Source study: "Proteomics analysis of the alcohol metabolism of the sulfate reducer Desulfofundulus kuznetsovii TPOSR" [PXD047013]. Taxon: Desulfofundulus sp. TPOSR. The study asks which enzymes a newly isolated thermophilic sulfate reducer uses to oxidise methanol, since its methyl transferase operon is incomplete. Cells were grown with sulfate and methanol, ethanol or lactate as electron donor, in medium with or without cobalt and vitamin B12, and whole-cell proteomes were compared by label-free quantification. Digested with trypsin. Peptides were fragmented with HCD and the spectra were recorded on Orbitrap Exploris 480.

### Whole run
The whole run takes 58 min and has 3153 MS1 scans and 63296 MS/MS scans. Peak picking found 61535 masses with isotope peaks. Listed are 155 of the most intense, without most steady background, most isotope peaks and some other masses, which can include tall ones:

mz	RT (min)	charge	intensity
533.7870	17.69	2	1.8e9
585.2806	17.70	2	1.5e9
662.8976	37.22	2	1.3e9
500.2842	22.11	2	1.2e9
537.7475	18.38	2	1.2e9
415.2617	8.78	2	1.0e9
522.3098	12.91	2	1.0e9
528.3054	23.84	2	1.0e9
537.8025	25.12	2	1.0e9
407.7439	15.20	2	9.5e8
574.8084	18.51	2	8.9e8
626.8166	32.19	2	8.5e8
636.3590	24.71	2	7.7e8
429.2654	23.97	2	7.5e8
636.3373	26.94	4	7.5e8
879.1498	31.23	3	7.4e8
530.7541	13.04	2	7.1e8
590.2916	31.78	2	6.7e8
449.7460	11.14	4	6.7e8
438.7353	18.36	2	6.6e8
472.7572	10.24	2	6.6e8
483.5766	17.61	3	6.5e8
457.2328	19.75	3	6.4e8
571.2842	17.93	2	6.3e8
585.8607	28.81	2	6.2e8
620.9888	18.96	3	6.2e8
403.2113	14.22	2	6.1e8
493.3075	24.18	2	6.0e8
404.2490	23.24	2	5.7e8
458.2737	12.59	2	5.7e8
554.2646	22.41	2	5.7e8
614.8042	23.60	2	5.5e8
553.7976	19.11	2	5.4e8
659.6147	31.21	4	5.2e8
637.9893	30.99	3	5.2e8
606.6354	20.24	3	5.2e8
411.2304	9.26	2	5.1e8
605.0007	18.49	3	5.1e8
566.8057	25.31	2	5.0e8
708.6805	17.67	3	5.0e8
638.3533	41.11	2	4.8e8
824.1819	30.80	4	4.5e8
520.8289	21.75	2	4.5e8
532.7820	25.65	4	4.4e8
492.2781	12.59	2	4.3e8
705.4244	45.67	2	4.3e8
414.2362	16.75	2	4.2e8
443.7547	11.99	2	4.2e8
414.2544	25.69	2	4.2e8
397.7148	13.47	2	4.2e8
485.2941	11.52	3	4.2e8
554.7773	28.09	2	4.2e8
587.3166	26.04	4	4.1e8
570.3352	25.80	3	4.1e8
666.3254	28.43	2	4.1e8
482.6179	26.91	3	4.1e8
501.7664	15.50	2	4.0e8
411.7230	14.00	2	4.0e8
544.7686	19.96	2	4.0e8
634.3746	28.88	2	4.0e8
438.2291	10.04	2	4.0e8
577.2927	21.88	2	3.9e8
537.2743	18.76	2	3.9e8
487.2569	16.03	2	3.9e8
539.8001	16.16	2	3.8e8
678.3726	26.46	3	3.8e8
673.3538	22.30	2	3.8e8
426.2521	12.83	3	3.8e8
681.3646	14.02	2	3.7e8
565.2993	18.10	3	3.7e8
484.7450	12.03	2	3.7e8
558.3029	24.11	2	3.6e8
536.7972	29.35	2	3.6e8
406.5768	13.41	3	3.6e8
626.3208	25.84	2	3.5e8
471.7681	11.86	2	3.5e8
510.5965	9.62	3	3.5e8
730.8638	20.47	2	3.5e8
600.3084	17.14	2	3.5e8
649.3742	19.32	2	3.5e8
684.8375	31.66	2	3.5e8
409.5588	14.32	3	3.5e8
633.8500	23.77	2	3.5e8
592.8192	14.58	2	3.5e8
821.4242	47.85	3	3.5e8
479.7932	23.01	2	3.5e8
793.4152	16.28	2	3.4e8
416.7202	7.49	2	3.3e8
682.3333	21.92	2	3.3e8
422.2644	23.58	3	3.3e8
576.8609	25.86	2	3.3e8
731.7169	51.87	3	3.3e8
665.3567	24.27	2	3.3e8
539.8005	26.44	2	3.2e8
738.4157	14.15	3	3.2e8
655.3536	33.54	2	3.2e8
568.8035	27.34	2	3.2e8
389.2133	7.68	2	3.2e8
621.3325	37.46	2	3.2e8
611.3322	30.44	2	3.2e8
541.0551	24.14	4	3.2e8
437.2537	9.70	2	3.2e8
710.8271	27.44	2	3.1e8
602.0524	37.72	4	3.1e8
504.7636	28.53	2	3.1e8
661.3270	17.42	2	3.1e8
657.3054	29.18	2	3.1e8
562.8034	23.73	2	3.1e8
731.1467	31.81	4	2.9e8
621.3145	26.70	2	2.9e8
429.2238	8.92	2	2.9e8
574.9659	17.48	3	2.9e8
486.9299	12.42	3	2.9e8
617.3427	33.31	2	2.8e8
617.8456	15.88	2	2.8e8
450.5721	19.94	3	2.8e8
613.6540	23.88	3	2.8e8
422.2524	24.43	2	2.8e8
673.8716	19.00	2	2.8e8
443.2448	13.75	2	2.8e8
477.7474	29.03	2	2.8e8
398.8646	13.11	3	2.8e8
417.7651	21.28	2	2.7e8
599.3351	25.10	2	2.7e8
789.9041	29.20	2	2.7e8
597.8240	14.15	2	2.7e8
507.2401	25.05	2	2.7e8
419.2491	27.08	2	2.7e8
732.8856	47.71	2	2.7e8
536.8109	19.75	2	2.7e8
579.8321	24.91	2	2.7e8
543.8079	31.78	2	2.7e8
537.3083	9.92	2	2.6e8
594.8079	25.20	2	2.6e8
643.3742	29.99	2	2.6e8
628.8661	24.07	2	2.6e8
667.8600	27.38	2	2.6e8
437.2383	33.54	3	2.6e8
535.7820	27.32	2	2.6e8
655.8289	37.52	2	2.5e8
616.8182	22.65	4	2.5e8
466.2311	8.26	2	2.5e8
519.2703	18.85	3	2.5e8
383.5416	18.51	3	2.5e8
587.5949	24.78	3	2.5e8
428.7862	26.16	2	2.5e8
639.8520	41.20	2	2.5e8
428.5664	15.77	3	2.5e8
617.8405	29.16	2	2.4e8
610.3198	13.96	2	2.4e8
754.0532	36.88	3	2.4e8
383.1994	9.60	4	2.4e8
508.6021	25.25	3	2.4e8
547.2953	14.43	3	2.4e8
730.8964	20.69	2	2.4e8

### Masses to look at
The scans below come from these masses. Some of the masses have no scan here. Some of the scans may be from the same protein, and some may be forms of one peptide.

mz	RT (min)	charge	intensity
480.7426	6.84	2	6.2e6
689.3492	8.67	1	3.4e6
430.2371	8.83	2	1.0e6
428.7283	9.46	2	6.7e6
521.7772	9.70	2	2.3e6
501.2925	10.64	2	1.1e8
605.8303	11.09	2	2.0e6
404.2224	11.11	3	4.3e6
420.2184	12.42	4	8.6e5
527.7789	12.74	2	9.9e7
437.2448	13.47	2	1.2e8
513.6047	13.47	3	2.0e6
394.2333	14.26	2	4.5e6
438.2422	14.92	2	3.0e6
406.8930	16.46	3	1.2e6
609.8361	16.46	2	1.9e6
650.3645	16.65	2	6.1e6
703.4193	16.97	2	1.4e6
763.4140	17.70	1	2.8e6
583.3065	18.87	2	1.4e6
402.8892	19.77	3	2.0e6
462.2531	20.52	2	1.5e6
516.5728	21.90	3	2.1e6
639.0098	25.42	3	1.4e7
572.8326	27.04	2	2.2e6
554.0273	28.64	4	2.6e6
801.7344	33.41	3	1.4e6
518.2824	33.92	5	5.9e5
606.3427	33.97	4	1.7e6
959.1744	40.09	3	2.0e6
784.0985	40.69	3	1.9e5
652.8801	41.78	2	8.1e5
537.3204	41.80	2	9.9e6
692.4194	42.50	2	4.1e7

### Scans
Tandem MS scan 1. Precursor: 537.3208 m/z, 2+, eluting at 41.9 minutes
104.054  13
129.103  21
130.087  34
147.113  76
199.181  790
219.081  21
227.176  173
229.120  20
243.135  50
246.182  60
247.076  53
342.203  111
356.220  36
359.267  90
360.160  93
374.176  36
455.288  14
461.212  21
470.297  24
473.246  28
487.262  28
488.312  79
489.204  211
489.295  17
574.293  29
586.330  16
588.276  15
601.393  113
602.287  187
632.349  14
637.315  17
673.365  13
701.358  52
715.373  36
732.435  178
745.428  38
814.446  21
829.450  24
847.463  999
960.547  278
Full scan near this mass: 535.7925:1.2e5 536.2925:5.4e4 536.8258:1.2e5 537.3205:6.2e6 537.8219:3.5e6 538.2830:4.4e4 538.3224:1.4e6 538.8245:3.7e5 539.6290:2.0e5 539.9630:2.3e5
Assignments:
147.11,y1
246.18,y2
359.27,y3
488.31,y4
601.39,y5
732.44,y6
847.46,y7
960.55,y8
227.18,b2
342.20,b3
473.25,b4
586.33,b5
715.37,b6
129.10,y1-18
130.09,y1-17
470.30,y4-18
829.45,y7-18
199.18,a2
219.08,internal DM-28
229.12,internal LD
243.14,internal LE
247.08,internal DM
356.22,internal LEL
360.16,internal LDM
374.18,internal MLE
455.29,internal LELV
487.26,internal MLEL
489.20,internal DMLE
104.05,immonium M
Ranking:
1) LLDMLELVK - 0.99
Protein: Tungsten cofactor oxidoreducase radical SAM maturase (SAMN02745219_02400, A0A1M6IQS3, Desulfofundulus thermosubterraneus)

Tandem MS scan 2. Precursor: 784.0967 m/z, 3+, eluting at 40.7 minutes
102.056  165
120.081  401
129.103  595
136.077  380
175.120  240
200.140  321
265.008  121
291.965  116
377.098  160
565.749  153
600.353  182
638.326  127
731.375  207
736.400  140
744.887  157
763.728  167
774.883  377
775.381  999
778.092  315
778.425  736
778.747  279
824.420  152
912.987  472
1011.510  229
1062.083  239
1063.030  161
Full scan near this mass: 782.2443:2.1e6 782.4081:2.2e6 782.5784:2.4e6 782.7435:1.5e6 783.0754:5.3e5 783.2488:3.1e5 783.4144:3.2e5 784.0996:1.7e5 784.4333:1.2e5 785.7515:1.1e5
Assignments: -
Ranking: unidentified

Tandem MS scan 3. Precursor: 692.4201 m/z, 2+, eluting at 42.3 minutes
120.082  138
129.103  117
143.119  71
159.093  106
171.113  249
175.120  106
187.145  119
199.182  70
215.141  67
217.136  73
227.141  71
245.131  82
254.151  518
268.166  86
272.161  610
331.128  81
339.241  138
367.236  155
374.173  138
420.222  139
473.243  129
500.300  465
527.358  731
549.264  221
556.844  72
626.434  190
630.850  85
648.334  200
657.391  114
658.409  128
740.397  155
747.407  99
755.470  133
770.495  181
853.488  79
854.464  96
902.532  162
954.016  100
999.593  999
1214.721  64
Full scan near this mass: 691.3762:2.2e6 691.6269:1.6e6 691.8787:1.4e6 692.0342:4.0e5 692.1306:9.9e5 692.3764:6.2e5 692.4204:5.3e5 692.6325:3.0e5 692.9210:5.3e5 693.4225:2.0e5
Assignments:
527.36,y5
626.43,y6
755.47,y7
902.53,y8
999.59,y9
500.30,y9^2+
556.84,y10^2+
171.11,b2
272.16,b3
129.10,y1-18
254.15,b3-18
367.24,b4-18
740.40,b7-18
143.12,a2
187.15,internal TL-28
215.14,internal TL
217.14,internal PF-28
245.13,internal PF
268.17,internal PGL
374.17,internal PFE
473.24,internal PFEV
120.08,immonium F
Ranking:
1) VATLPFEVPGLIK - 0.99
Protein: Succinate--CoA ligase [ADP-forming] subunit alpha (sucD, A0A1M6BJV2, Desulfofundulus thermosubterraneus)

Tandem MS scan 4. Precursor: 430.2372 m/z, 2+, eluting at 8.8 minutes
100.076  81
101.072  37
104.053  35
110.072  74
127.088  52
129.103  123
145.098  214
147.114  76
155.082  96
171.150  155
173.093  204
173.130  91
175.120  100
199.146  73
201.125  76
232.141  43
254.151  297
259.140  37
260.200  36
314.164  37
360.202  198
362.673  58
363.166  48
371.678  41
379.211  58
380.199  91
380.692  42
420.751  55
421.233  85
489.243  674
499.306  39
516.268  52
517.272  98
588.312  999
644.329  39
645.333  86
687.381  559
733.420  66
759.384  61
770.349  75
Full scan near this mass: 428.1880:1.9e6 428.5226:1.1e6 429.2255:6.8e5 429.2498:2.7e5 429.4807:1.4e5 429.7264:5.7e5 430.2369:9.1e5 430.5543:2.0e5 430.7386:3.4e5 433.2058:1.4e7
Assignments:
175.12,y1
360.20,y3
489.24,y4
588.31,y5
687.38,y6
173.09,b2
155.08,b2-18
254.15,b3-18
145.10,a2
421.23,precursor-18^2+
171.15,internal VV-28
173.13,internal TV-28
199.15,internal VV
201.13,internal TV
Ranking:
1) ATVVEANR - 0.90
Protein: Methyl-accepting chemotaxis protein (SAMN02745219_00141, A0A1M6AH07, Desulfofundulus thermosubterraneus)

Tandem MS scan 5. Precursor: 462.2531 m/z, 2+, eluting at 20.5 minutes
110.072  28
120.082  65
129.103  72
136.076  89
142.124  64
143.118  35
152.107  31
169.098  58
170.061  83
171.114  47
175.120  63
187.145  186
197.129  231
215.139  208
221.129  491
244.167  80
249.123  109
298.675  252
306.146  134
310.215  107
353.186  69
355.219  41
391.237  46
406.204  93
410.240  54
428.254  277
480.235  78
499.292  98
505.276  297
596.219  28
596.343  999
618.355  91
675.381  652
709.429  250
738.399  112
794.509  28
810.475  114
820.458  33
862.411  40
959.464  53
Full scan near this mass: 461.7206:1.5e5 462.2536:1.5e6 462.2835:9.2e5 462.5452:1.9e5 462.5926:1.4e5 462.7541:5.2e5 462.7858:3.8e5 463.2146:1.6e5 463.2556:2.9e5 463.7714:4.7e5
Assignments:
175.12,y1
406.20,y4
505.28,y5
618.36,y6
675.38,y7
249.12,b2
306.15,b3
221.13,a2
120.08,immonium F
Ranking:
1) TFGIVSSGR - 0.99
Protein: Succinate--CoA ligase [ADP-forming] subunit alpha (sucD, A0A1M6BJV2, Desulfofundulus thermosubterraneus)

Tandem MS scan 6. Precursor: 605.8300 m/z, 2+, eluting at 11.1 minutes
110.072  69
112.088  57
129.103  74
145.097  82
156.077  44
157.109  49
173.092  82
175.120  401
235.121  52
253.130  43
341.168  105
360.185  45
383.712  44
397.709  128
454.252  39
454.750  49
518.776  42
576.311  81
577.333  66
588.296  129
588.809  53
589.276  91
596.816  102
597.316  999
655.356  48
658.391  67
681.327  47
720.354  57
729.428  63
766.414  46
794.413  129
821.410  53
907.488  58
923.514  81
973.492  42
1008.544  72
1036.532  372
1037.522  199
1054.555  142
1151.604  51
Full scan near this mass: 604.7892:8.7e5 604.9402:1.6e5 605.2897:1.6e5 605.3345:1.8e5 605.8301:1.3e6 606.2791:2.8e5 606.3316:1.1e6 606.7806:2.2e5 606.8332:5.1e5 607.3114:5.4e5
Assignments:
175.12,y1
658.39,y6
729.43,y7
923.51,y9
1054.56,y10
681.33,b7
341.17,b7^2+
794.41,b8
397.71,b8^2+
907.49,b9
454.25,b9^2+
1036.53,b10
518.78,b10^2+
157.11,y1-18
1037.52,y10-17
766.41,a8
1008.54,a10
597.32,precursor-17^2+
110.07,immonium H
112.09,immonium R-17
Ranking:
1) RMGHAGAIIER - 0.99
Protein: Succinate--CoA ligase [ADP-forming] subunit alpha (sucD, A0A1M6BJV2, Desulfofundulus thermosubterraneus)

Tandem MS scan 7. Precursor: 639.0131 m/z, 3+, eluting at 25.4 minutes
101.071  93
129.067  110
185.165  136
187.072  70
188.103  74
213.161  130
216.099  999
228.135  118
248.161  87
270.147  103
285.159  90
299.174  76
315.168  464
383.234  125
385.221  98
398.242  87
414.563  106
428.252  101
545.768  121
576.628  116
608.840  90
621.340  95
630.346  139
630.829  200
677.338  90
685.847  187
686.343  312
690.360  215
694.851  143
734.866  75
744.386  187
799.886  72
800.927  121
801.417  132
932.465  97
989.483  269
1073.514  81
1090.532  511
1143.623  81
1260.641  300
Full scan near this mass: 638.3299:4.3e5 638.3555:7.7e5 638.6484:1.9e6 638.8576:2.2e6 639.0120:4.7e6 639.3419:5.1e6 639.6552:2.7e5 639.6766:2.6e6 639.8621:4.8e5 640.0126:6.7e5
Assignments:
248.16,y2
385.22,y3
690.36,y6
932.47,y8
989.48,y9
1090.53,y10
545.77,y10^2+
1260.64,y12
694.85,y13^2+
744.39,y14^2+
800.93,y15^2+
216.10,b2
315.17,b3
428.25,b4
1073.51,y10-17
685.85,y13-18^2+
686.34,y13-17^2+
188.10,a2
185.17,internal VL-28
213.16,internal VL
228.14,internal VQ
285.16,internal VQG
299.17,internal QGI
398.24,internal LVQG
101.07,immonium Q
Ranking:
1) TNVLVQGITGNQGTFHTK - 0.90
Protein: Succinate--CoA ligase [ADP-forming] subunit alpha (sucD, A0A1M6BJV2, Desulfofundulus thermosubterraneus)

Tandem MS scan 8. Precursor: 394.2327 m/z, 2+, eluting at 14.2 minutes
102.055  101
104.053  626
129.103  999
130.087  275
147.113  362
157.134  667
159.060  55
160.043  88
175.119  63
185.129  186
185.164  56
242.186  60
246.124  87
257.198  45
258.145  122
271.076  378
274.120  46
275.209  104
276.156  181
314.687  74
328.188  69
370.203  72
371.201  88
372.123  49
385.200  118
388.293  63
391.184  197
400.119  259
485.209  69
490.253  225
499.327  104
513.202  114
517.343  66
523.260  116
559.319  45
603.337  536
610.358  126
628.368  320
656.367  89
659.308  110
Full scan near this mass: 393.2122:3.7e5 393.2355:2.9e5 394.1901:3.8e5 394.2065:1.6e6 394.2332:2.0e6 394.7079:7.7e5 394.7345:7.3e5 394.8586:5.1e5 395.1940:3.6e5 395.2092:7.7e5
Assignments:
147.11,y1
276.16,y2
391.18,y3
490.25,y4
603.34,y5
185.13,b2
129.10,y1-18
130.09,y1-17
258.15,y2-18
157.13,a2
328.19,internal IVD
102.06,immonium E
Ranking:
1) AIIVDEK - 0.95
Protein: Succinate--CoA ligase [ADP-forming] subunit alpha (sucD, A0A1M6BJV2, Desulfofundulus thermosubterraneus)

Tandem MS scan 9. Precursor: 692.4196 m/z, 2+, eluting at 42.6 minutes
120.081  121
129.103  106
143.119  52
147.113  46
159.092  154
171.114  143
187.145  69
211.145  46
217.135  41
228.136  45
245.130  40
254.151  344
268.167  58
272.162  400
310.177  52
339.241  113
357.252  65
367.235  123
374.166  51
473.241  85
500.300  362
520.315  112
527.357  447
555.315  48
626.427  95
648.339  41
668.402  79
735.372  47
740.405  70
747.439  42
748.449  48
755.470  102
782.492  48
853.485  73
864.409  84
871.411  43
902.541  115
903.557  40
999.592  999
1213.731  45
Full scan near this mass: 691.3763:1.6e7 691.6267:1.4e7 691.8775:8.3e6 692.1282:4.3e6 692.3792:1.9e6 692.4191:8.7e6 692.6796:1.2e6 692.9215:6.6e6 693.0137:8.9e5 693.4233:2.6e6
The same precursor as scan 3 and at about the same time. Recurring here: scan 3's b2, b3, y5, y6, y7, y8, y9 and y9^2+.
Assignments:
147.11,y1
527.36,y5
626.43,y6
755.47,y7
902.54,y8
999.59,y9
500.30,y9^2+
1213.73,y11
171.11,b2
272.16,b3
129.10,y1-18
254.15,b3-18
367.24,b4-18
740.41,b7-18
143.12,a2
211.15,internal LP
217.14,internal PF-28
245.13,internal PF
268.17,internal PGL
473.24,internal PFEV
120.08,immonium F
Ranking:
1) VATLPFEVPGLIK - 0.99
Protein: Succinate--CoA ligase [ADP-forming] subunit alpha (sucD, A0A1M6BJV2, Desulfofundulus thermosubterraneus)

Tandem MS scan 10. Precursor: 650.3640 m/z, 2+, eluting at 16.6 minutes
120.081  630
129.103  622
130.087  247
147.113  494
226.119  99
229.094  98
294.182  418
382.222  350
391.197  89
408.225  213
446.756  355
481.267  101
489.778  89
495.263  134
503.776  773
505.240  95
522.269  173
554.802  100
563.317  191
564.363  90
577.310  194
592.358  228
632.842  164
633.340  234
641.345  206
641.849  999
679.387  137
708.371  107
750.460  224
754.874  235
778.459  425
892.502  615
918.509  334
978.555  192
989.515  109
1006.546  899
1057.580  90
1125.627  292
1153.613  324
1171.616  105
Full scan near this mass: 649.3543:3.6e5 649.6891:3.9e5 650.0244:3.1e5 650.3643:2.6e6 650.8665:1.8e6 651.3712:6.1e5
Assignments:
147.11,y1
294.18,y2
408.23,y3
522.27,y4
708.37,y6
918.51,y8
226.12,b2
382.22,b3
592.36,b5
679.39,b6
778.46,b7
892.50,b8
446.76,b8^2+
1006.55,b9
503.78,b9^2+
1153.61,b10
577.31,b10^2+
129.10,y1-18
130.09,y1-17
391.20,y3-17
505.24,y4-17
1057.58,y9-17
989.52,b9-17
495.26,b9-17^2+
564.36,a5
750.46,a7
978.56,a9
1125.63,a10
641.85,precursor-17^2+
229.09,internal NN
120.08,immonium F
Ranking:
1) PQRPISVNNFK - 0.99
Protein: Tungsten cofactor oxidoreducase radical SAM maturase (SAMN02745219_02400, A0A1M6IQS3, Desulfofundulus thermosubterraneus)

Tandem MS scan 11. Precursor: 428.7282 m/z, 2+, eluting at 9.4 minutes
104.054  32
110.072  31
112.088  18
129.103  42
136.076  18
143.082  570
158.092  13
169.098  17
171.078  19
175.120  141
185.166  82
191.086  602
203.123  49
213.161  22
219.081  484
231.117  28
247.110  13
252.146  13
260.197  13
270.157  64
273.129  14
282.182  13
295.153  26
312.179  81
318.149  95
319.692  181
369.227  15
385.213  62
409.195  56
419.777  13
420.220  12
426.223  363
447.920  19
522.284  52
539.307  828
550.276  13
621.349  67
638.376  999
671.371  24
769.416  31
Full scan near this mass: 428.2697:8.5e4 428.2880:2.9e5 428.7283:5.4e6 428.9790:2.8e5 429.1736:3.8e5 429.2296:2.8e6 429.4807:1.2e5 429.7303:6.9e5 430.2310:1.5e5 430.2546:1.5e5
Assignments:
175.12,y1
312.18,y2
426.22,y3
539.31,y4
270.16,y4^2+
638.38,y5
319.69,y5^2+
769.42,y6
385.21,y6^2+
219.08,b2
318.15,b3
158.09,y1-17
295.15,y2-17
409.20,y3-17
522.28,y4-17
621.35,y5-17
191.09,a2
420.22,precursor-17^2+
185.17,internal VI-28
203.12,internal MV-28
213.16,internal VI
231.12,internal MV
104.05,immonium M
110.07,immonium H
112.09,immonium R-17
Ranking:
1) SMVINHR - 0.99
Protein: Tungsten cofactor oxidoreducase radical SAM maturase (SAMN02745219_02400, A0A1M6IQS3, Desulfofundulus thermosubterraneus)

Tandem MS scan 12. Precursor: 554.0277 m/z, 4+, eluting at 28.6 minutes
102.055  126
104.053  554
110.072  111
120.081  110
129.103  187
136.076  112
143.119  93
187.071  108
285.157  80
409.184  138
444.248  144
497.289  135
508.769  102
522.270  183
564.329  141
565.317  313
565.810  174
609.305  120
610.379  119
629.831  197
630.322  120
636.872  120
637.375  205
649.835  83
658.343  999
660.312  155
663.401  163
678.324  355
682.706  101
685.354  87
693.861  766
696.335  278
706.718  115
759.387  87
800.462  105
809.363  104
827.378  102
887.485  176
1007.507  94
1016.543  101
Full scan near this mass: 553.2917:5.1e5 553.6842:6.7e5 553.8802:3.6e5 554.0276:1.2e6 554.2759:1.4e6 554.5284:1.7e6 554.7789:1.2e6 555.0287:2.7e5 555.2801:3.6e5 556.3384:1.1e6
Assignments:
564.33,y4
663.40,y5
800.46,y6
887.49,y7
444.25,y7^2+
1016.54,y8
508.77,y8^2+
565.32,y9^2+
629.83,y10^2+
658.34,y11^2+
693.86,y12^2+
759.39,y13^2+
409.18,b4
522.27,b5
609.31,b6
696.34,b7
827.38,b8
129.10,y1-18
649.84,y11-17^2+
685.35,y12-17^2+
678.32,b7-18
809.36,b8-18
187.07,internal GE
102.06,immonium E
104.05,immonium M
110.07,immonium H
120.08,immonium F
Ranking:
1) AAHELSSMAGELESHVNRFK - 0.99
Protein: Methyl-accepting chemotaxis protein (SAMN02745219_00141, A0A1M6AH07, Desulfofundulus thermosubterraneus)

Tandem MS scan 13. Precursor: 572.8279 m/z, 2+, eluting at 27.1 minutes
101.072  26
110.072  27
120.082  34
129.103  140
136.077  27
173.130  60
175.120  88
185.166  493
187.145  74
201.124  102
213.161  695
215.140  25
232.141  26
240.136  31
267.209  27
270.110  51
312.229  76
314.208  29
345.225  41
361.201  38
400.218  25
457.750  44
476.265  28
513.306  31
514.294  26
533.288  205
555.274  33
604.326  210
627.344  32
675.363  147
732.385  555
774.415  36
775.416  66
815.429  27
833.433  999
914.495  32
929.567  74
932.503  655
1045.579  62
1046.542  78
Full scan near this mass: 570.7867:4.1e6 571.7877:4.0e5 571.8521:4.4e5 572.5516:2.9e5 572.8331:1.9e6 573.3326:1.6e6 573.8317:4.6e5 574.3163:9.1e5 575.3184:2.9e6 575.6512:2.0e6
Assignments:
175.12,y1
232.14,y2
345.23,y3
476.27,y4
533.29,y5
604.33,y6
675.36,y7
732.39,y8
833.43,y9
932.50,y10
1045.58,y11
213.16,b2
312.23,b3
815.43,y9-18
914.50,y10-18
457.75,y10-18^2+
514.29,y11-18^2+
185.17,a2
173.13,internal VT-28
201.12,internal VT
314.21,internal LVT
Ranking:
1) VLVTGAAGMLGR - 0.90
Protein: dTDP-4-dehydrorhamnose reductase (SAMN02745219_01295, A0A1M6EVD6, Desulfofundulus thermosubterraneus)

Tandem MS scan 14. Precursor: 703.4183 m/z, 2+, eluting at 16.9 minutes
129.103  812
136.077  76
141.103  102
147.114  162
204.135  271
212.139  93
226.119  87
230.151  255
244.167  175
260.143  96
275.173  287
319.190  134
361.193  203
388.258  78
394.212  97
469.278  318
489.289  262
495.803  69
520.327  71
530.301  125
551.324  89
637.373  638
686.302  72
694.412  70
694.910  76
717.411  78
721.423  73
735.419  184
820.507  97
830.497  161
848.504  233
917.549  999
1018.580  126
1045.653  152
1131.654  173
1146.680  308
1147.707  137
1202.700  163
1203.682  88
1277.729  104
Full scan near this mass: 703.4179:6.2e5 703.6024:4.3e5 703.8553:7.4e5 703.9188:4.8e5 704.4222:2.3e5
Assignments:
147.11,y1
204.14,y2
275.17,y3
388.26,y4
551.32,y5
721.42,y7
820.51,y8
917.55,y9
1045.65,y10
1146.68,y11
1277.73,y12
260.14,b2
361.19,b3
489.29,b4
1018.58,b9
1131.65,b10
1202.70,b11
129.10,y1-18
694.41,precursor-18^2+
694.91,precursor-17^2+
212.14,internal TK-18
230.15,internal TK
530.30,internal PVVAY
136.08,immonium Y
Ranking:
1) KMTKPVVAYIAGK - 0.99
Protein: Succinate--CoA ligase [ADP-forming] subunit alpha (sucD, A0A1M6BJV2, Desulfofundulus thermosubterraneus)

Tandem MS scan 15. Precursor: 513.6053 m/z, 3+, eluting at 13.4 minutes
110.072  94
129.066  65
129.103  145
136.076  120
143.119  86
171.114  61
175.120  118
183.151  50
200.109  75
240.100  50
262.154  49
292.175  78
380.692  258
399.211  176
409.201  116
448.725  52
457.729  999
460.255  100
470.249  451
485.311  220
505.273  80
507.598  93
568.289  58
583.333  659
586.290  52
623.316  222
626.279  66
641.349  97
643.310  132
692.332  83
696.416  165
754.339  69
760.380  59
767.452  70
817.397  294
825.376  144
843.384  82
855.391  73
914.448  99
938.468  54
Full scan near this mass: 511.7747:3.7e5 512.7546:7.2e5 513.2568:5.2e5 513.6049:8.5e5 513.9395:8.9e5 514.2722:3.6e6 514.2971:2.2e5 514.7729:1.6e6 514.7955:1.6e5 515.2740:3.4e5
Assignments:
175.12,y1
262.15,y2
399.21,y3
200.11,y3^2+
470.25,y4
583.33,y5
292.18,y5^2+
696.42,y6
767.45,y7
641.35,y11^2+
843.38,b7
568.29,y10-18^2+
240.10,b2-18
626.28,b5-18
754.34,b6-18
825.38,b7-18
938.47,b8-18
507.60,precursor-18^3+
110.07,immonium H
Ranking:
1) EQKEEQAILAHSR - 0.99
Protein: Flagellar FliJ protein (SAMN02745219_01583, A0A1M6FX53, Desulfofundulus thermosubterraneus)
Probably mixed in: LPGHYGVER, charge 2, m/z 514.27; its peaks: y4 460.26, y5 623.32, y6 760.38, y7 817.40, y8 914.45

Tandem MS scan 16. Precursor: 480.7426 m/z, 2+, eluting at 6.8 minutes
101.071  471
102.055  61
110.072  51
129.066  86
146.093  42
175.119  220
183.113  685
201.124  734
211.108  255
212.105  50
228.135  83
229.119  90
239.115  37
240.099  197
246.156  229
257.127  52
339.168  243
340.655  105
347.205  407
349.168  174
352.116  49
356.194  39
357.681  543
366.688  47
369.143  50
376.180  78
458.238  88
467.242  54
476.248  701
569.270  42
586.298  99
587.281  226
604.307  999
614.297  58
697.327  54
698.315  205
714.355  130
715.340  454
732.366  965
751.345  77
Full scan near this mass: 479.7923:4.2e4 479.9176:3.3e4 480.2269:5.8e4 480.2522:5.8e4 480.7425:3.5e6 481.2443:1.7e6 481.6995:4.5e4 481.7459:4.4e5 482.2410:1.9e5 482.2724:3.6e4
Assignments:
175.12,y1
246.16,y2
347.21,y3
476.25,y4
604.31,y5
732.37,y6
366.69,y6^2+
229.12,b2
458.24,y4-18
586.30,y5-18
587.28,y5-17
714.36,y6-18
357.68,y6-18^2+
211.11,b2-18
339.17,b3-18
102.06,a1
201.12,a2
228.14,internal VQ
257.13,internal QQ
356.19,internal VQQ
101.07,immonium Q
Ranking:
1) EVQQETAR - 0.99
Protein: Methyl-accepting chemotaxis protein (SAMN02745219_00141, A0A1M6AH07, Desulfofundulus thermosubterraneus)

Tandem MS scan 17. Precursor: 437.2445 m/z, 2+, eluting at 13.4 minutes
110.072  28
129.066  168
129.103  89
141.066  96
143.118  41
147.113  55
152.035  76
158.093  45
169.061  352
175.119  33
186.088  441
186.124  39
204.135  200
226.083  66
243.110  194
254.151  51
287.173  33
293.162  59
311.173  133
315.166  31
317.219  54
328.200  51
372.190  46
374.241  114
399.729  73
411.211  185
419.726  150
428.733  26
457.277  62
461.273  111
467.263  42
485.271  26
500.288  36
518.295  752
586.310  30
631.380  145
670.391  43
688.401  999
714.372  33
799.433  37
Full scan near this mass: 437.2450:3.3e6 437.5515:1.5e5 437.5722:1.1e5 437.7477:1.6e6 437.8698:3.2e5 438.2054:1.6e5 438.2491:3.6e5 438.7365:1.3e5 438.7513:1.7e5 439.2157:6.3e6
Assignments:
147.11,y1
204.14,y2
317.22,y3
374.24,y4
461.27,y5
518.30,y6
631.38,y7
688.40,y8
186.09,b2
243.11,b3
129.10,y1-18
186.12,y2-18
500.29,y6-18
670.39,y8-18
799.43,y9-17
399.73,y9-18^2+
169.06,b2-17
226.08,b3-17
158.09,a2
428.73,precursor-17^2+
315.17,internal GIGS
Ranking:
1) GQGIGSGLGK - 0.99
Protein: Large ribosomal subunit protein uL15 (rplO, A0A1M6G9G5, Desulfofundulus thermosubterraneus)

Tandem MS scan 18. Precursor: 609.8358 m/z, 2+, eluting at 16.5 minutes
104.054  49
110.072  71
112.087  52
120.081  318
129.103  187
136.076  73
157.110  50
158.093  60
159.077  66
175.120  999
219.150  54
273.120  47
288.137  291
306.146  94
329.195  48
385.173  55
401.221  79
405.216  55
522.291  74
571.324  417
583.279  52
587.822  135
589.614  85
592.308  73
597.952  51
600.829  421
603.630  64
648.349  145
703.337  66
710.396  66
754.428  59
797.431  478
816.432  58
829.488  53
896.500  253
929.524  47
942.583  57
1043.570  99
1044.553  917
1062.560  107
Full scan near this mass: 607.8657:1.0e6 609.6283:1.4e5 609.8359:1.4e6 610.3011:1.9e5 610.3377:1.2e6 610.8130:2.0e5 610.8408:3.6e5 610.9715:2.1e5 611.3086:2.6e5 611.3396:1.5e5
Assignments:
175.12,y1
571.32,y5
159.08,b2
306.15,b3
405.22,b4
648.35,b6
816.43,b8
929.52,b9
1044.55,b10
157.11,y1-18
158.09,y1-17
273.12,y2-17
710.40,y6-17
797.43,y7-17
896.50,y8-17
1043.57,y9-17
522.29,y9-17^2+
288.14,b3-18
600.83,precursor-18^2+
112.09,immonium R-17
120.08,immonium F
Ranking:
1) GTFVSRPALDR - 0.99
Protein: UTRA domain-containing protein (GFC01_10615, A0A6N7IRG0, Desulfofundulus thermobenzoicus)

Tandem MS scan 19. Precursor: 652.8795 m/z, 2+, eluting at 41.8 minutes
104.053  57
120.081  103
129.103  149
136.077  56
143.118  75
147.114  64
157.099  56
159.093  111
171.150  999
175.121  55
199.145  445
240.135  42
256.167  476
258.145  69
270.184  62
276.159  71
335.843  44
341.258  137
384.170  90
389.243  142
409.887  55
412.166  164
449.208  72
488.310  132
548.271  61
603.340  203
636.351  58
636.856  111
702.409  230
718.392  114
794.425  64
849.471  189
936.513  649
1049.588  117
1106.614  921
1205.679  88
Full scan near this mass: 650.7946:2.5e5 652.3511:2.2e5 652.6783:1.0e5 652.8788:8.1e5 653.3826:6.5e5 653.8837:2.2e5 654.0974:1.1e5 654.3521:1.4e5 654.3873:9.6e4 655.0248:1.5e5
Assignments:
147.11,y1
276.16,y2
389.24,y3
488.31,y4
849.47,y7
936.51,y8
1049.59,y9
1106.61,y10
1205.68,y11
199.15,b2
256.17,b3
603.34,b6
702.41,b7
129.10,y1-18
258.15,y2-18
171.15,a2
157.10,internal VG
270.18,internal VGL
449.21,internal SFVD
120.08,immonium F
Ranking:
1) VVGLSFVDVLEK - 0.99
Protein: Succinate--CoA ligase [ADP-forming] subunit alpha (sucD, A0A1M6BJV2, Desulfofundulus thermosubterraneus)

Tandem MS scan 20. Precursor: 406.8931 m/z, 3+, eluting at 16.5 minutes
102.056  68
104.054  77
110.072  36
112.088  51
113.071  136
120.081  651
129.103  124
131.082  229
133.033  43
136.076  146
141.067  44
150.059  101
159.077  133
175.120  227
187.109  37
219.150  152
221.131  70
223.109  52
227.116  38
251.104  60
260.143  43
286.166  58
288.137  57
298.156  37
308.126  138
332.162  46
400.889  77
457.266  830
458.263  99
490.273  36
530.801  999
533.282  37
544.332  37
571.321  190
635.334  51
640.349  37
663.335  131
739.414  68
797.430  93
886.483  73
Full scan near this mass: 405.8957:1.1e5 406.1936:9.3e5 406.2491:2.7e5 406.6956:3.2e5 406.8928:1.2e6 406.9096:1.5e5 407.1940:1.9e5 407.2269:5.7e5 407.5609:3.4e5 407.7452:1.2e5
The same neutral mass as scan 18, at another charge and at about the same time. Shared peaks include scan 18's b2, y1 and y5.
Assignments:
175.12,y1
571.32,y5
286.17,y5^2+
457.27,y8^2+
530.80,y9^2+
159.08,b2
797.43,y7-17
141.07,b2-18
288.14,b3-18
131.08,a2
400.89,precursor-18^3+
187.11,internal VS
112.09,immonium R-17
120.08,immonium F
Ranking:
1) GTFVSRPALDR - 0.90
Protein: UTRA domain-containing protein (GFC01_10615, A0A6N7IRG0, Desulfofundulus thermobenzoicus)

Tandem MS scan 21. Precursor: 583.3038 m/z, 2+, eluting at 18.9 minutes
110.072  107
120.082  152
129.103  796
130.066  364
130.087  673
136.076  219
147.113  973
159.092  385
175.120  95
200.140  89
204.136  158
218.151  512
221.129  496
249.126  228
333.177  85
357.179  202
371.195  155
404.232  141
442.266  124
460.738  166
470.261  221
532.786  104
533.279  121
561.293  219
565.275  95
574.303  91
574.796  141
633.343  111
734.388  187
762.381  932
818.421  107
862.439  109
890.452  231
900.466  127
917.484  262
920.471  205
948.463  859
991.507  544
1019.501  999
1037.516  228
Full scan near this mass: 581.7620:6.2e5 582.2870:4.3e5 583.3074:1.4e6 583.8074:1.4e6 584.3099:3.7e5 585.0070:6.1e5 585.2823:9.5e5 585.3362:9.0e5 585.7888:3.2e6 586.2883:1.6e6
Assignments: -
Ranking: none found

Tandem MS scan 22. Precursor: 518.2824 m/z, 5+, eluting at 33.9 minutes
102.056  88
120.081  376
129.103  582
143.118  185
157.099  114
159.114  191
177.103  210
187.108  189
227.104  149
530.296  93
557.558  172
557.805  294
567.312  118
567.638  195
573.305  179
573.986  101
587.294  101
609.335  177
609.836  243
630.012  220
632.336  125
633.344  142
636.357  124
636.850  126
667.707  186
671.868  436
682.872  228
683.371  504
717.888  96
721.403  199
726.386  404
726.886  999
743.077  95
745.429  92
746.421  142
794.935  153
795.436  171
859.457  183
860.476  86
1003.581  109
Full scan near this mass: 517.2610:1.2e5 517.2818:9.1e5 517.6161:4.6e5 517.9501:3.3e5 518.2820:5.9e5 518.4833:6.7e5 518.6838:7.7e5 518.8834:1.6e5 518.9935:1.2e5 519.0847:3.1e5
Assignments:
636.36,y10^2+
671.87,y11^2+
721.40,y12^2+
794.94,y13^2+
530.30,y13^3+
859.46,y14^2+
573.31,y14^3+
630.01,y16^3+
667.71,y17^3+
743.08,y19^3+
157.10,b2
587.29,b6
129.10,a2
102.06,immonium E
120.08,immonium F
795.44,y13^2+ M+1
Ranking:
1) GVGFPELGIEFVATKDNYHKLPR - 0.90
Protein: Tungsten cofactor oxidoreducase radical SAM maturase (SAMN02745219_02400, A0A1M6IQS3, Desulfofundulus thermosubterraneus)

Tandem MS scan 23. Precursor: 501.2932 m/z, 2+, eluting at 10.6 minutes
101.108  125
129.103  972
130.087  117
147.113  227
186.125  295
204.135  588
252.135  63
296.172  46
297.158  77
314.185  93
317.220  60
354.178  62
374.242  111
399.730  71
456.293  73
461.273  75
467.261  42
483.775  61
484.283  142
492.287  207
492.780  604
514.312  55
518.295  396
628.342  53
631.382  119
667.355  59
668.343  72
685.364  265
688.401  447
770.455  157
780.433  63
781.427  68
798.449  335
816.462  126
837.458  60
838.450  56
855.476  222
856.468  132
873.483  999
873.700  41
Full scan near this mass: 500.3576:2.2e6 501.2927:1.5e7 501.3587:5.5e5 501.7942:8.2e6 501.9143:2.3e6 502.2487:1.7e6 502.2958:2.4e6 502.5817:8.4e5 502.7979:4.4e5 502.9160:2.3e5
Compared with scan 17, the neutral mass is about 128.10 Da heavier. The peaks in common include that scan's y1, y2, y3, y4, y5, y6, y7 and y8. Shifted by that mass: scan 17's b2 to 314.19 (b3 here).
Assignments:
147.11,y1
204.14,y2
317.22,y3
374.24,y4
461.27,y5
518.30,y6
631.38,y7
688.40,y8
816.46,y9
873.48,y10
186.13,b2
314.19,b3
628.34,b7
685.36,b8
798.45,b9
399.73,b9^2+
855.48,b10
129.10,y1-18
130.09,y1-17
296.17,b3-18
297.16,b3-17
354.18,b4-17
467.26,b5-17
667.36,b8-18
668.34,b8-17
780.43,b9-18
781.43,b9-17
837.46,b10-18
838.45,b10-17
101.11,a1
770.46,a9
492.29,precursor-18^2+
492.78,precursor-17^2+
Ranking:
1) KGQGIGSGLGK - 0.99
Protein: Large ribosomal subunit protein uL15 (rplO, A0A1M6G9G5, Desulfofundulus thermosubterraneus)

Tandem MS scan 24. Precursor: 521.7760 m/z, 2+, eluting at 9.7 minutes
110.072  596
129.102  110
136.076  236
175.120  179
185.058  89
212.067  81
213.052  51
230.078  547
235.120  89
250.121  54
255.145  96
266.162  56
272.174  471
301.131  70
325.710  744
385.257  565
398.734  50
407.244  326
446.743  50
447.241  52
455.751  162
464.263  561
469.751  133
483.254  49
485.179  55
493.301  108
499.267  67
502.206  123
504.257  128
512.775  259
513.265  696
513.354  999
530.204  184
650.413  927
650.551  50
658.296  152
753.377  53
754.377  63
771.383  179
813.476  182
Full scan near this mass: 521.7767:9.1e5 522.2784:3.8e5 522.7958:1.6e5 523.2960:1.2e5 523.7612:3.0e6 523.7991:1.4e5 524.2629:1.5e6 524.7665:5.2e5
Assignments:
175.12,y1
272.17,y2
385.26,y3
513.35,y4
650.41,y5
325.71,y5^2+
813.48,y6
407.24,y6^2+
464.26,y7^2+
230.08,b2
530.20,b4
658.30,b5
771.38,b6
255.15,y2-17
455.75,y7-17^2+
212.07,b2-18
213.05,b2-17
753.38,b6-18
502.21,a4
512.78,precursor-18^2+
513.27,precursor-17^2+
266.16,internal HK
301.13,internal YH
110.07,immonium H
136.08,immonium Y
Ranking:
1) DNYHKLPR - 0.99
Protein: Tungsten cofactor oxidoreducase radical SAM maturase (SAMN02745219_02400, A0A1M6IQS3, Desulfofundulus thermosubterraneus)

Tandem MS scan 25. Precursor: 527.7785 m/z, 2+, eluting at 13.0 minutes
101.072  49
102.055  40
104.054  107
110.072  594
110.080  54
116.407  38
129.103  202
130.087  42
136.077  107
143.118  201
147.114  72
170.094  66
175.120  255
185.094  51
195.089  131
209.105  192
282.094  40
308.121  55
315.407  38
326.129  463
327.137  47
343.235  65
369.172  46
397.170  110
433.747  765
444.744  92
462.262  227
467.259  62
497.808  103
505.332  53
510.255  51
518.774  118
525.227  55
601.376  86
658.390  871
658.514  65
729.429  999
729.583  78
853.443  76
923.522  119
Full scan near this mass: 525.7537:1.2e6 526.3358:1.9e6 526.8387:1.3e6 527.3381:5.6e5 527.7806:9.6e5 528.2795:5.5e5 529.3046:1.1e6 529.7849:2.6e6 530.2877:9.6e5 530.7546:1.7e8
Against scan 6, the neutral mass is about 156.10 Da lighter. The peaks in common include that scan's y1, y6, y7 and y9. Shifted by that mass: that scan's b7 to 525.23 (b6 here).
Assignments:
175.12,y1
601.38,y5
658.39,y6
729.43,y7
433.75,y8^2+
923.52,y9
462.26,y9^2+
326.13,b3
397.17,b4
525.23,b6
308.12,b3-18
369.17,a4
518.77,precursor-18^2+
195.09,internal GH
209.11,internal HA
102.06,immonium E
104.05,immonium M
110.07,immonium H
Ranking:
1) MGHAGAIIER - 0.99
Protein: Succinate--CoA ligase [ADP-forming] subunit alpha (sucD, A0A1M6BJV2, Desulfofundulus thermosubterraneus)

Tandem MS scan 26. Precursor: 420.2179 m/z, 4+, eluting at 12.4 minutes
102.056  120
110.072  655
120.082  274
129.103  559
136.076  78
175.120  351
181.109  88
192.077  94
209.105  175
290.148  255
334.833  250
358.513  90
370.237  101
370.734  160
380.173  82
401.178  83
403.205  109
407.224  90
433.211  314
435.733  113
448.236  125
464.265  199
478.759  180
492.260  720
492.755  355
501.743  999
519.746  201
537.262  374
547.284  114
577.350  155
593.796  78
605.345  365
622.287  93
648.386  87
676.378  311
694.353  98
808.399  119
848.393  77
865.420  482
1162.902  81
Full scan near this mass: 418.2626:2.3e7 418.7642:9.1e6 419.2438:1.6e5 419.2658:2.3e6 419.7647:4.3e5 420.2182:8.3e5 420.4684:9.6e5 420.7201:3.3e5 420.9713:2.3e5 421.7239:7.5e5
Assignments:
175.12,y1
290.15,y2
547.28,y4
694.35,y5
808.40,y6
865.42,y7
433.21,y7^2+
501.74,y8^2+
334.83,y8^3+
537.26,y9^2+
358.51,y9^3+
593.80,y10^2+
492.26,b4
605.35,b5
676.38,b6
407.22,b7^2+
435.73,b8^2+
492.76,b9^2+
401.18,y3-18
848.39,y7-17
403.21,b3-18
464.27,a4
577.35,a5
648.39,a6
181.11,internal AH-28
209.11,internal AH
102.06,immonium E
110.07,immonium H
120.08,immonium F
136.08,immonium Y
Ranking:
1) RYTALAHGNFKEDR - 0.99
Protein: a variant or close relative of Pseudouridine synthase (GFC01_11875, A0A6N7IS35, Desulfofundulus thermobenzoicus)

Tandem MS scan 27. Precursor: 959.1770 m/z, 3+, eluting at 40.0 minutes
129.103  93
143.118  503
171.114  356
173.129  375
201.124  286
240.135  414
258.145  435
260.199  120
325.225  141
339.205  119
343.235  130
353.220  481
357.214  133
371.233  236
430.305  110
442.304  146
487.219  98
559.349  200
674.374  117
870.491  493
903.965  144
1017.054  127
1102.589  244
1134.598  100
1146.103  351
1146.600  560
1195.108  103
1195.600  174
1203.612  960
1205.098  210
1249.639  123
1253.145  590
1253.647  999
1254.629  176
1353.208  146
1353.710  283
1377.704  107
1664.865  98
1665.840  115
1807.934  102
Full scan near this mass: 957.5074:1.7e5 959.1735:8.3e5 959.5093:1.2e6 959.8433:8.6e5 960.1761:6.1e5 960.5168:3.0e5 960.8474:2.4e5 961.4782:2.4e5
Assignments:
260.20,y2
430.31,y4
559.35,y5
674.37,y6
870.49,y8
1134.60,y10
1249.64,y11
1664.87,y15
903.97,y17^2+
1017.05,y19^2+
1102.59,y21^2+
1146.10,y22^2+
1203.61,y23^2+
1253.15,y24^2+
1353.21,y26^2+
171.11,b2
258.15,b3
371.23,b4
129.10,y1-18
1195.11,y23-17^2+
240.14,b3-18
353.22,b4-18
143.12,a2
343.24,a4
173.13,internal IS-28
201.12,internal IS
357.21,internal LAAT
1146.60,y22^2+ M+1
1195.60,y23-17^2+ M+1
1253.65,y24^2+ M+1
1353.71,y26^2+ M+1
Ranking:
1) GISLVDSGNLLAATADKDTYPVDEGLIK - 0.99
Protein: Methyl-accepting chemotaxis protein (SAMN02745219_00141, A0A1M6AH07, Desulfofundulus thermosubterraneus)

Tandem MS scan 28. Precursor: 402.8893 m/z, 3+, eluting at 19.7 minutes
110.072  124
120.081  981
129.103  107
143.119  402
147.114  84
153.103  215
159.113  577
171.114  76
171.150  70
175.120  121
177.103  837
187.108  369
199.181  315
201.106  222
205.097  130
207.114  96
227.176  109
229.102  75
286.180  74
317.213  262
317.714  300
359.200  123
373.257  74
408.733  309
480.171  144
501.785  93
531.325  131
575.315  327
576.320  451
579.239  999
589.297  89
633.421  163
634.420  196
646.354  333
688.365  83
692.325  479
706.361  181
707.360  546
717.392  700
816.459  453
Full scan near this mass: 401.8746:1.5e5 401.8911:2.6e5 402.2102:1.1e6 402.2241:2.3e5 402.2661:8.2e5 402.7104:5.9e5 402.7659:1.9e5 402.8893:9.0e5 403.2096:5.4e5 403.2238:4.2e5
Assignments:
147.11,y1
531.33,y4
646.35,y5
717.39,y6
359.20,y6^2+
816.46,y7
408.73,y7^2+
501.79,y9^2+
575.32,y10^2+
205.10,b2
129.10,y1-18
177.10,a2
120.08,immonium F
Ranking:
1) GFSVVAN(deam)EVRK - 0.99
Protein: Methyl-accepting chemotaxis protein (SAMN02745219_00141, A0A1M6AH07, Desulfofundulus thermosubterraneus)

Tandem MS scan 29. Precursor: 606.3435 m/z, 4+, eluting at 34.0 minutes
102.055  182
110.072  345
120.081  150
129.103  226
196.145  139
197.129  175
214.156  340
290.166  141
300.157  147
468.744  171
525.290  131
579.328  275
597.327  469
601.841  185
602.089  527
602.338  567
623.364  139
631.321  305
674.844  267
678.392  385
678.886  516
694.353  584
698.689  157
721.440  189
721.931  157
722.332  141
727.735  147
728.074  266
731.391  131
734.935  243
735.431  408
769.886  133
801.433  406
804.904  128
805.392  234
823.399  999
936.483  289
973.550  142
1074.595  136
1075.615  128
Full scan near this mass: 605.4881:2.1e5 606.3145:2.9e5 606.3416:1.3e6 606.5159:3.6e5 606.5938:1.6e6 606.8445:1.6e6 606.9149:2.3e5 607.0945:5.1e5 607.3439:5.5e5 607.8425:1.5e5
Assignments:
579.33,y4
290.17,y4^2+
694.35,y5
823.40,y6
936.48,y7
468.74,y7^2+
525.29,y8^2+
631.32,y10^2+
674.84,y11^2+
731.39,y12^2+
727.74,y18^3+
129.10,y1-18
805.39,y6-18
678.39,b12-18^2+
678.89,b12-17^2+
734.94,b13-18^2+
735.43,b13-17^2+
214.16,a2
601.84,precursor-18^4+
602.09,precursor-17^4+
102.06,immonium E
110.07,immonium H
120.08,immonium F
602.34,precursor-17^4+ M+1
728.07,y18^3+ M+1
Ranking:
1) QILVEKHLISPDLLEN(deam)FERK - 0.90
Protein: Protein-arginine kinase (mcsB, A0A6N7IQW2, Desulfofundulus thermobenzoicus)

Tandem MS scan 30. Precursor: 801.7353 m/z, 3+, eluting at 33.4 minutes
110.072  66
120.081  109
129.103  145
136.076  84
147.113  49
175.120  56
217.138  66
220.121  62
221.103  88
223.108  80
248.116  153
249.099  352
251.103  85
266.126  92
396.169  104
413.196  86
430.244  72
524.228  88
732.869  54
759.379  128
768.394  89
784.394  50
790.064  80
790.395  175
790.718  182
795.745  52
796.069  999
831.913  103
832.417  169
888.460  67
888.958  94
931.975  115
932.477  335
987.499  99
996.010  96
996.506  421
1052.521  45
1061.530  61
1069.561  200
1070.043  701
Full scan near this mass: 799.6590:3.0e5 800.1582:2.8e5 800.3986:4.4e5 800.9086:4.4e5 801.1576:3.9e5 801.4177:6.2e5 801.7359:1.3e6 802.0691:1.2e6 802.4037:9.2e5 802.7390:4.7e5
Assignments:
175.12,y1
430.24,y7^2+
831.91,y14^2+
888.46,y15^2+
931.98,y16^2+
996.01,y17^2+
266.13,b2
413.20,b3
759.38,y13-17^2+
987.50,y17-17^2+
248.12,b2-18
249.10,b2-17
396.17,b3-17
524.23,b4-17
110.07,immonium H
120.08,immonium F
832.42,y14^2+ M+1
888.96,y15^2+ M+1
Ranking:
1) QHFQSIQAFVENDLAETNRR - 0.90
Protein: Methyl-accepting chemotaxis protein (SAMN02745219_00141, A0A1M6AH07, Desulfofundulus thermosubterraneus)

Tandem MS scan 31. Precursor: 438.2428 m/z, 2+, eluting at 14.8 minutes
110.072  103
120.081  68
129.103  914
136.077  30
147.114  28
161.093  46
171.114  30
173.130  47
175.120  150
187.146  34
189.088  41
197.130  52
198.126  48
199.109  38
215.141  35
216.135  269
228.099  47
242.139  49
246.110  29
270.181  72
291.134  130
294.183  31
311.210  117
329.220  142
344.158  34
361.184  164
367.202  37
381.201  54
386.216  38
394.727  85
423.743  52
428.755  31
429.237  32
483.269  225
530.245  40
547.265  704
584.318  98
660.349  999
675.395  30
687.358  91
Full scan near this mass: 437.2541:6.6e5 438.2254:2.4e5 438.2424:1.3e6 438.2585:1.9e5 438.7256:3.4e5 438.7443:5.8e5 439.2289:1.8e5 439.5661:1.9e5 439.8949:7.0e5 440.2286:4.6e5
Assignments:
175.12,y1
361.18,y3
547.27,y4
660.35,y5
394.73,y6^2+
216.14,b2
329.22,b3
344.16,y3-17
386.22,y6-17^2+
198.13,b2-18
199.11,b2-17
311.21,b3-18
429.24,precursor-18^2+
Ranking:
1) SKLWGER - 0.85
2) none of these - 0.15
Protein: dTDP-4-dehydrorhamnose reductase (SAMN02745219_01295, A0A1M6EVD6, Desulfofundulus thermosubterraneus)

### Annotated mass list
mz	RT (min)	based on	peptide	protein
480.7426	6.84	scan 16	EVQQETAR	Methyl-accepting chemotaxis protein (A0A1M6AH07)
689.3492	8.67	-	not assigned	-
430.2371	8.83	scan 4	ATVVEANR	Methyl-accepting chemotaxis protein (A0A1M6AH07)
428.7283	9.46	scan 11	SMVINHR	Tungsten cofactor oxidoreducase radical SAM maturase (A0A1M6IQS3)
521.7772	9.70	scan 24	DNYHKLPR	Tungsten cofactor oxidoreducase radical SAM maturase (A0A1M6IQS3)
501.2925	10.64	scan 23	KGQGIGSGLGK	rplO
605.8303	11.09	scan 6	RMGHAGAIIER	sucD
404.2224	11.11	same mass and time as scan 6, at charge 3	RMGHAGAIIER	sucD
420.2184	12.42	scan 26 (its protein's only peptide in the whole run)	RYTALAHGNFKEDR	a variant or close relative of Pseudouridine synthase (A0A6N7IS35) (rests on one peptide)
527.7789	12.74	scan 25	MGHAGAIIER	sucD
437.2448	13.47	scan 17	GQGIGSGLGK	rplO
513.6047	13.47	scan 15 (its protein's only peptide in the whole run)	EQKEEQAILAHSR	Flagellar FliJ protein (A0A1M6FX53) (rests on one peptide)
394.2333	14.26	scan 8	AIIVDEK	sucD
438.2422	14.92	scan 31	SKLWGER	dTDP-4-dehydrorhamnose reductase (A0A1M6EVD6)
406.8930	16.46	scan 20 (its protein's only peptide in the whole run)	GTFVSRPALDR	UTRA domain-containing protein (A0A6N7IRG0) (rests on one peptide)
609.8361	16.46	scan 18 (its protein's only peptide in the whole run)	GTFVSRPALDR	UTRA domain-containing protein (A0A6N7IRG0) (rests on one peptide)
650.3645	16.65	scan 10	PQRPISVNNFK	Tungsten cofactor oxidoreducase radical SAM maturase (A0A1M6IQS3)
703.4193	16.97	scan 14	KMTKPVVAYIAGK	sucD
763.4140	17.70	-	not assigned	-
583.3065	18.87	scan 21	not assigned	-
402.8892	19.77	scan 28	GFSVVAN(deam)EVRK	Methyl-accepting chemotaxis protein (A0A1M6AH07)
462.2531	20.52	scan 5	TFGIVSSGR	sucD
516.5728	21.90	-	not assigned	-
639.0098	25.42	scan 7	TNVLVQGITGNQGTFHTK	sucD
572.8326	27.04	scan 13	VLVTGAAGMLGR	dTDP-4-dehydrorhamnose reductase (A0A1M6EVD6)
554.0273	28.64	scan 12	AAHELSSMAGELESHVNRFK	Methyl-accepting chemotaxis protein (A0A1M6AH07)
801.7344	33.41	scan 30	QHFQSIQAFVENDLAETNRR	Methyl-accepting chemotaxis protein (A0A1M6AH07)
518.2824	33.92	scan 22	GVGFPELGIEFVATKDNYHKLPR	Tungsten cofactor oxidoreducase radical SAM maturase (A0A1M6IQS3)
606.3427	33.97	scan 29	QILVEKHLISPDLLEN(deam)FERK	mcsB
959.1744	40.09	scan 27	GISLVDSGNLLAATADKDTYPVDEGLIK	Methyl-accepting chemotaxis protein (A0A1M6AH07)
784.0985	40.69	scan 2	not assigned	-
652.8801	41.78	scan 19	VVGLSFVDVLEK	sucD
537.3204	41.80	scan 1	LLDMLELVK	Tungsten cofactor oxidoreducase radical SAM maturase (A0A1M6IQS3)
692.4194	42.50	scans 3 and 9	VATLPFEVPGLIK	sucD

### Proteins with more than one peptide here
- Scans 1, 10, 11, 22 and 24: 5 peptides of Tungsten cofactor oxidoreducase radical SAM maturase (SAMN02745219_02400, A0A1M6IQS3, Desulfofundulus thermosubterraneus). These scans cover residues 3-13, 127-135, 205-227 and 298-304 of its 404 residues.
- Scans 3, 5, 6, 7, 8, 9, 14, 19 and 25: 8 peptides of Succinate--CoA ligase [ADP-forming] subunit alpha (sucD, A0A1M6BJV2, Desulfofundulus thermosubterraneus). These scans cover residues 2-26, 124-132, 183-194, 224-236, 243-253 and 272-284 of its 288 residues.
- Scans 4, 12, 16, 27, 28 and 30: 6 peptides of Methyl-accepting chemotaxis protein (SAMN02745219_00141, A0A1M6AH07, Desulfofundulus thermosubterraneus). These scans cover residues 45-64, 137-144, 208-235, 497-507, 525-532 and 606-625 of its 627 residues.
- Scans 13 and 31: 2 peptides of dTDP-4-dehydrorhamnose reductase (SAMN02745219_01295, A0A1M6EVD6, Desulfofundulus thermosubterraneus). These scans cover residues 5-16 and 130-136 of its 285 residues.
- Scans 17 and 23: 2 peptides of Large ribosomal subunit protein uL15 (rplO, A0A1M6G9G5, Desulfofundulus thermosubterraneus). These scans cover residues 20-30 of its 148 residues.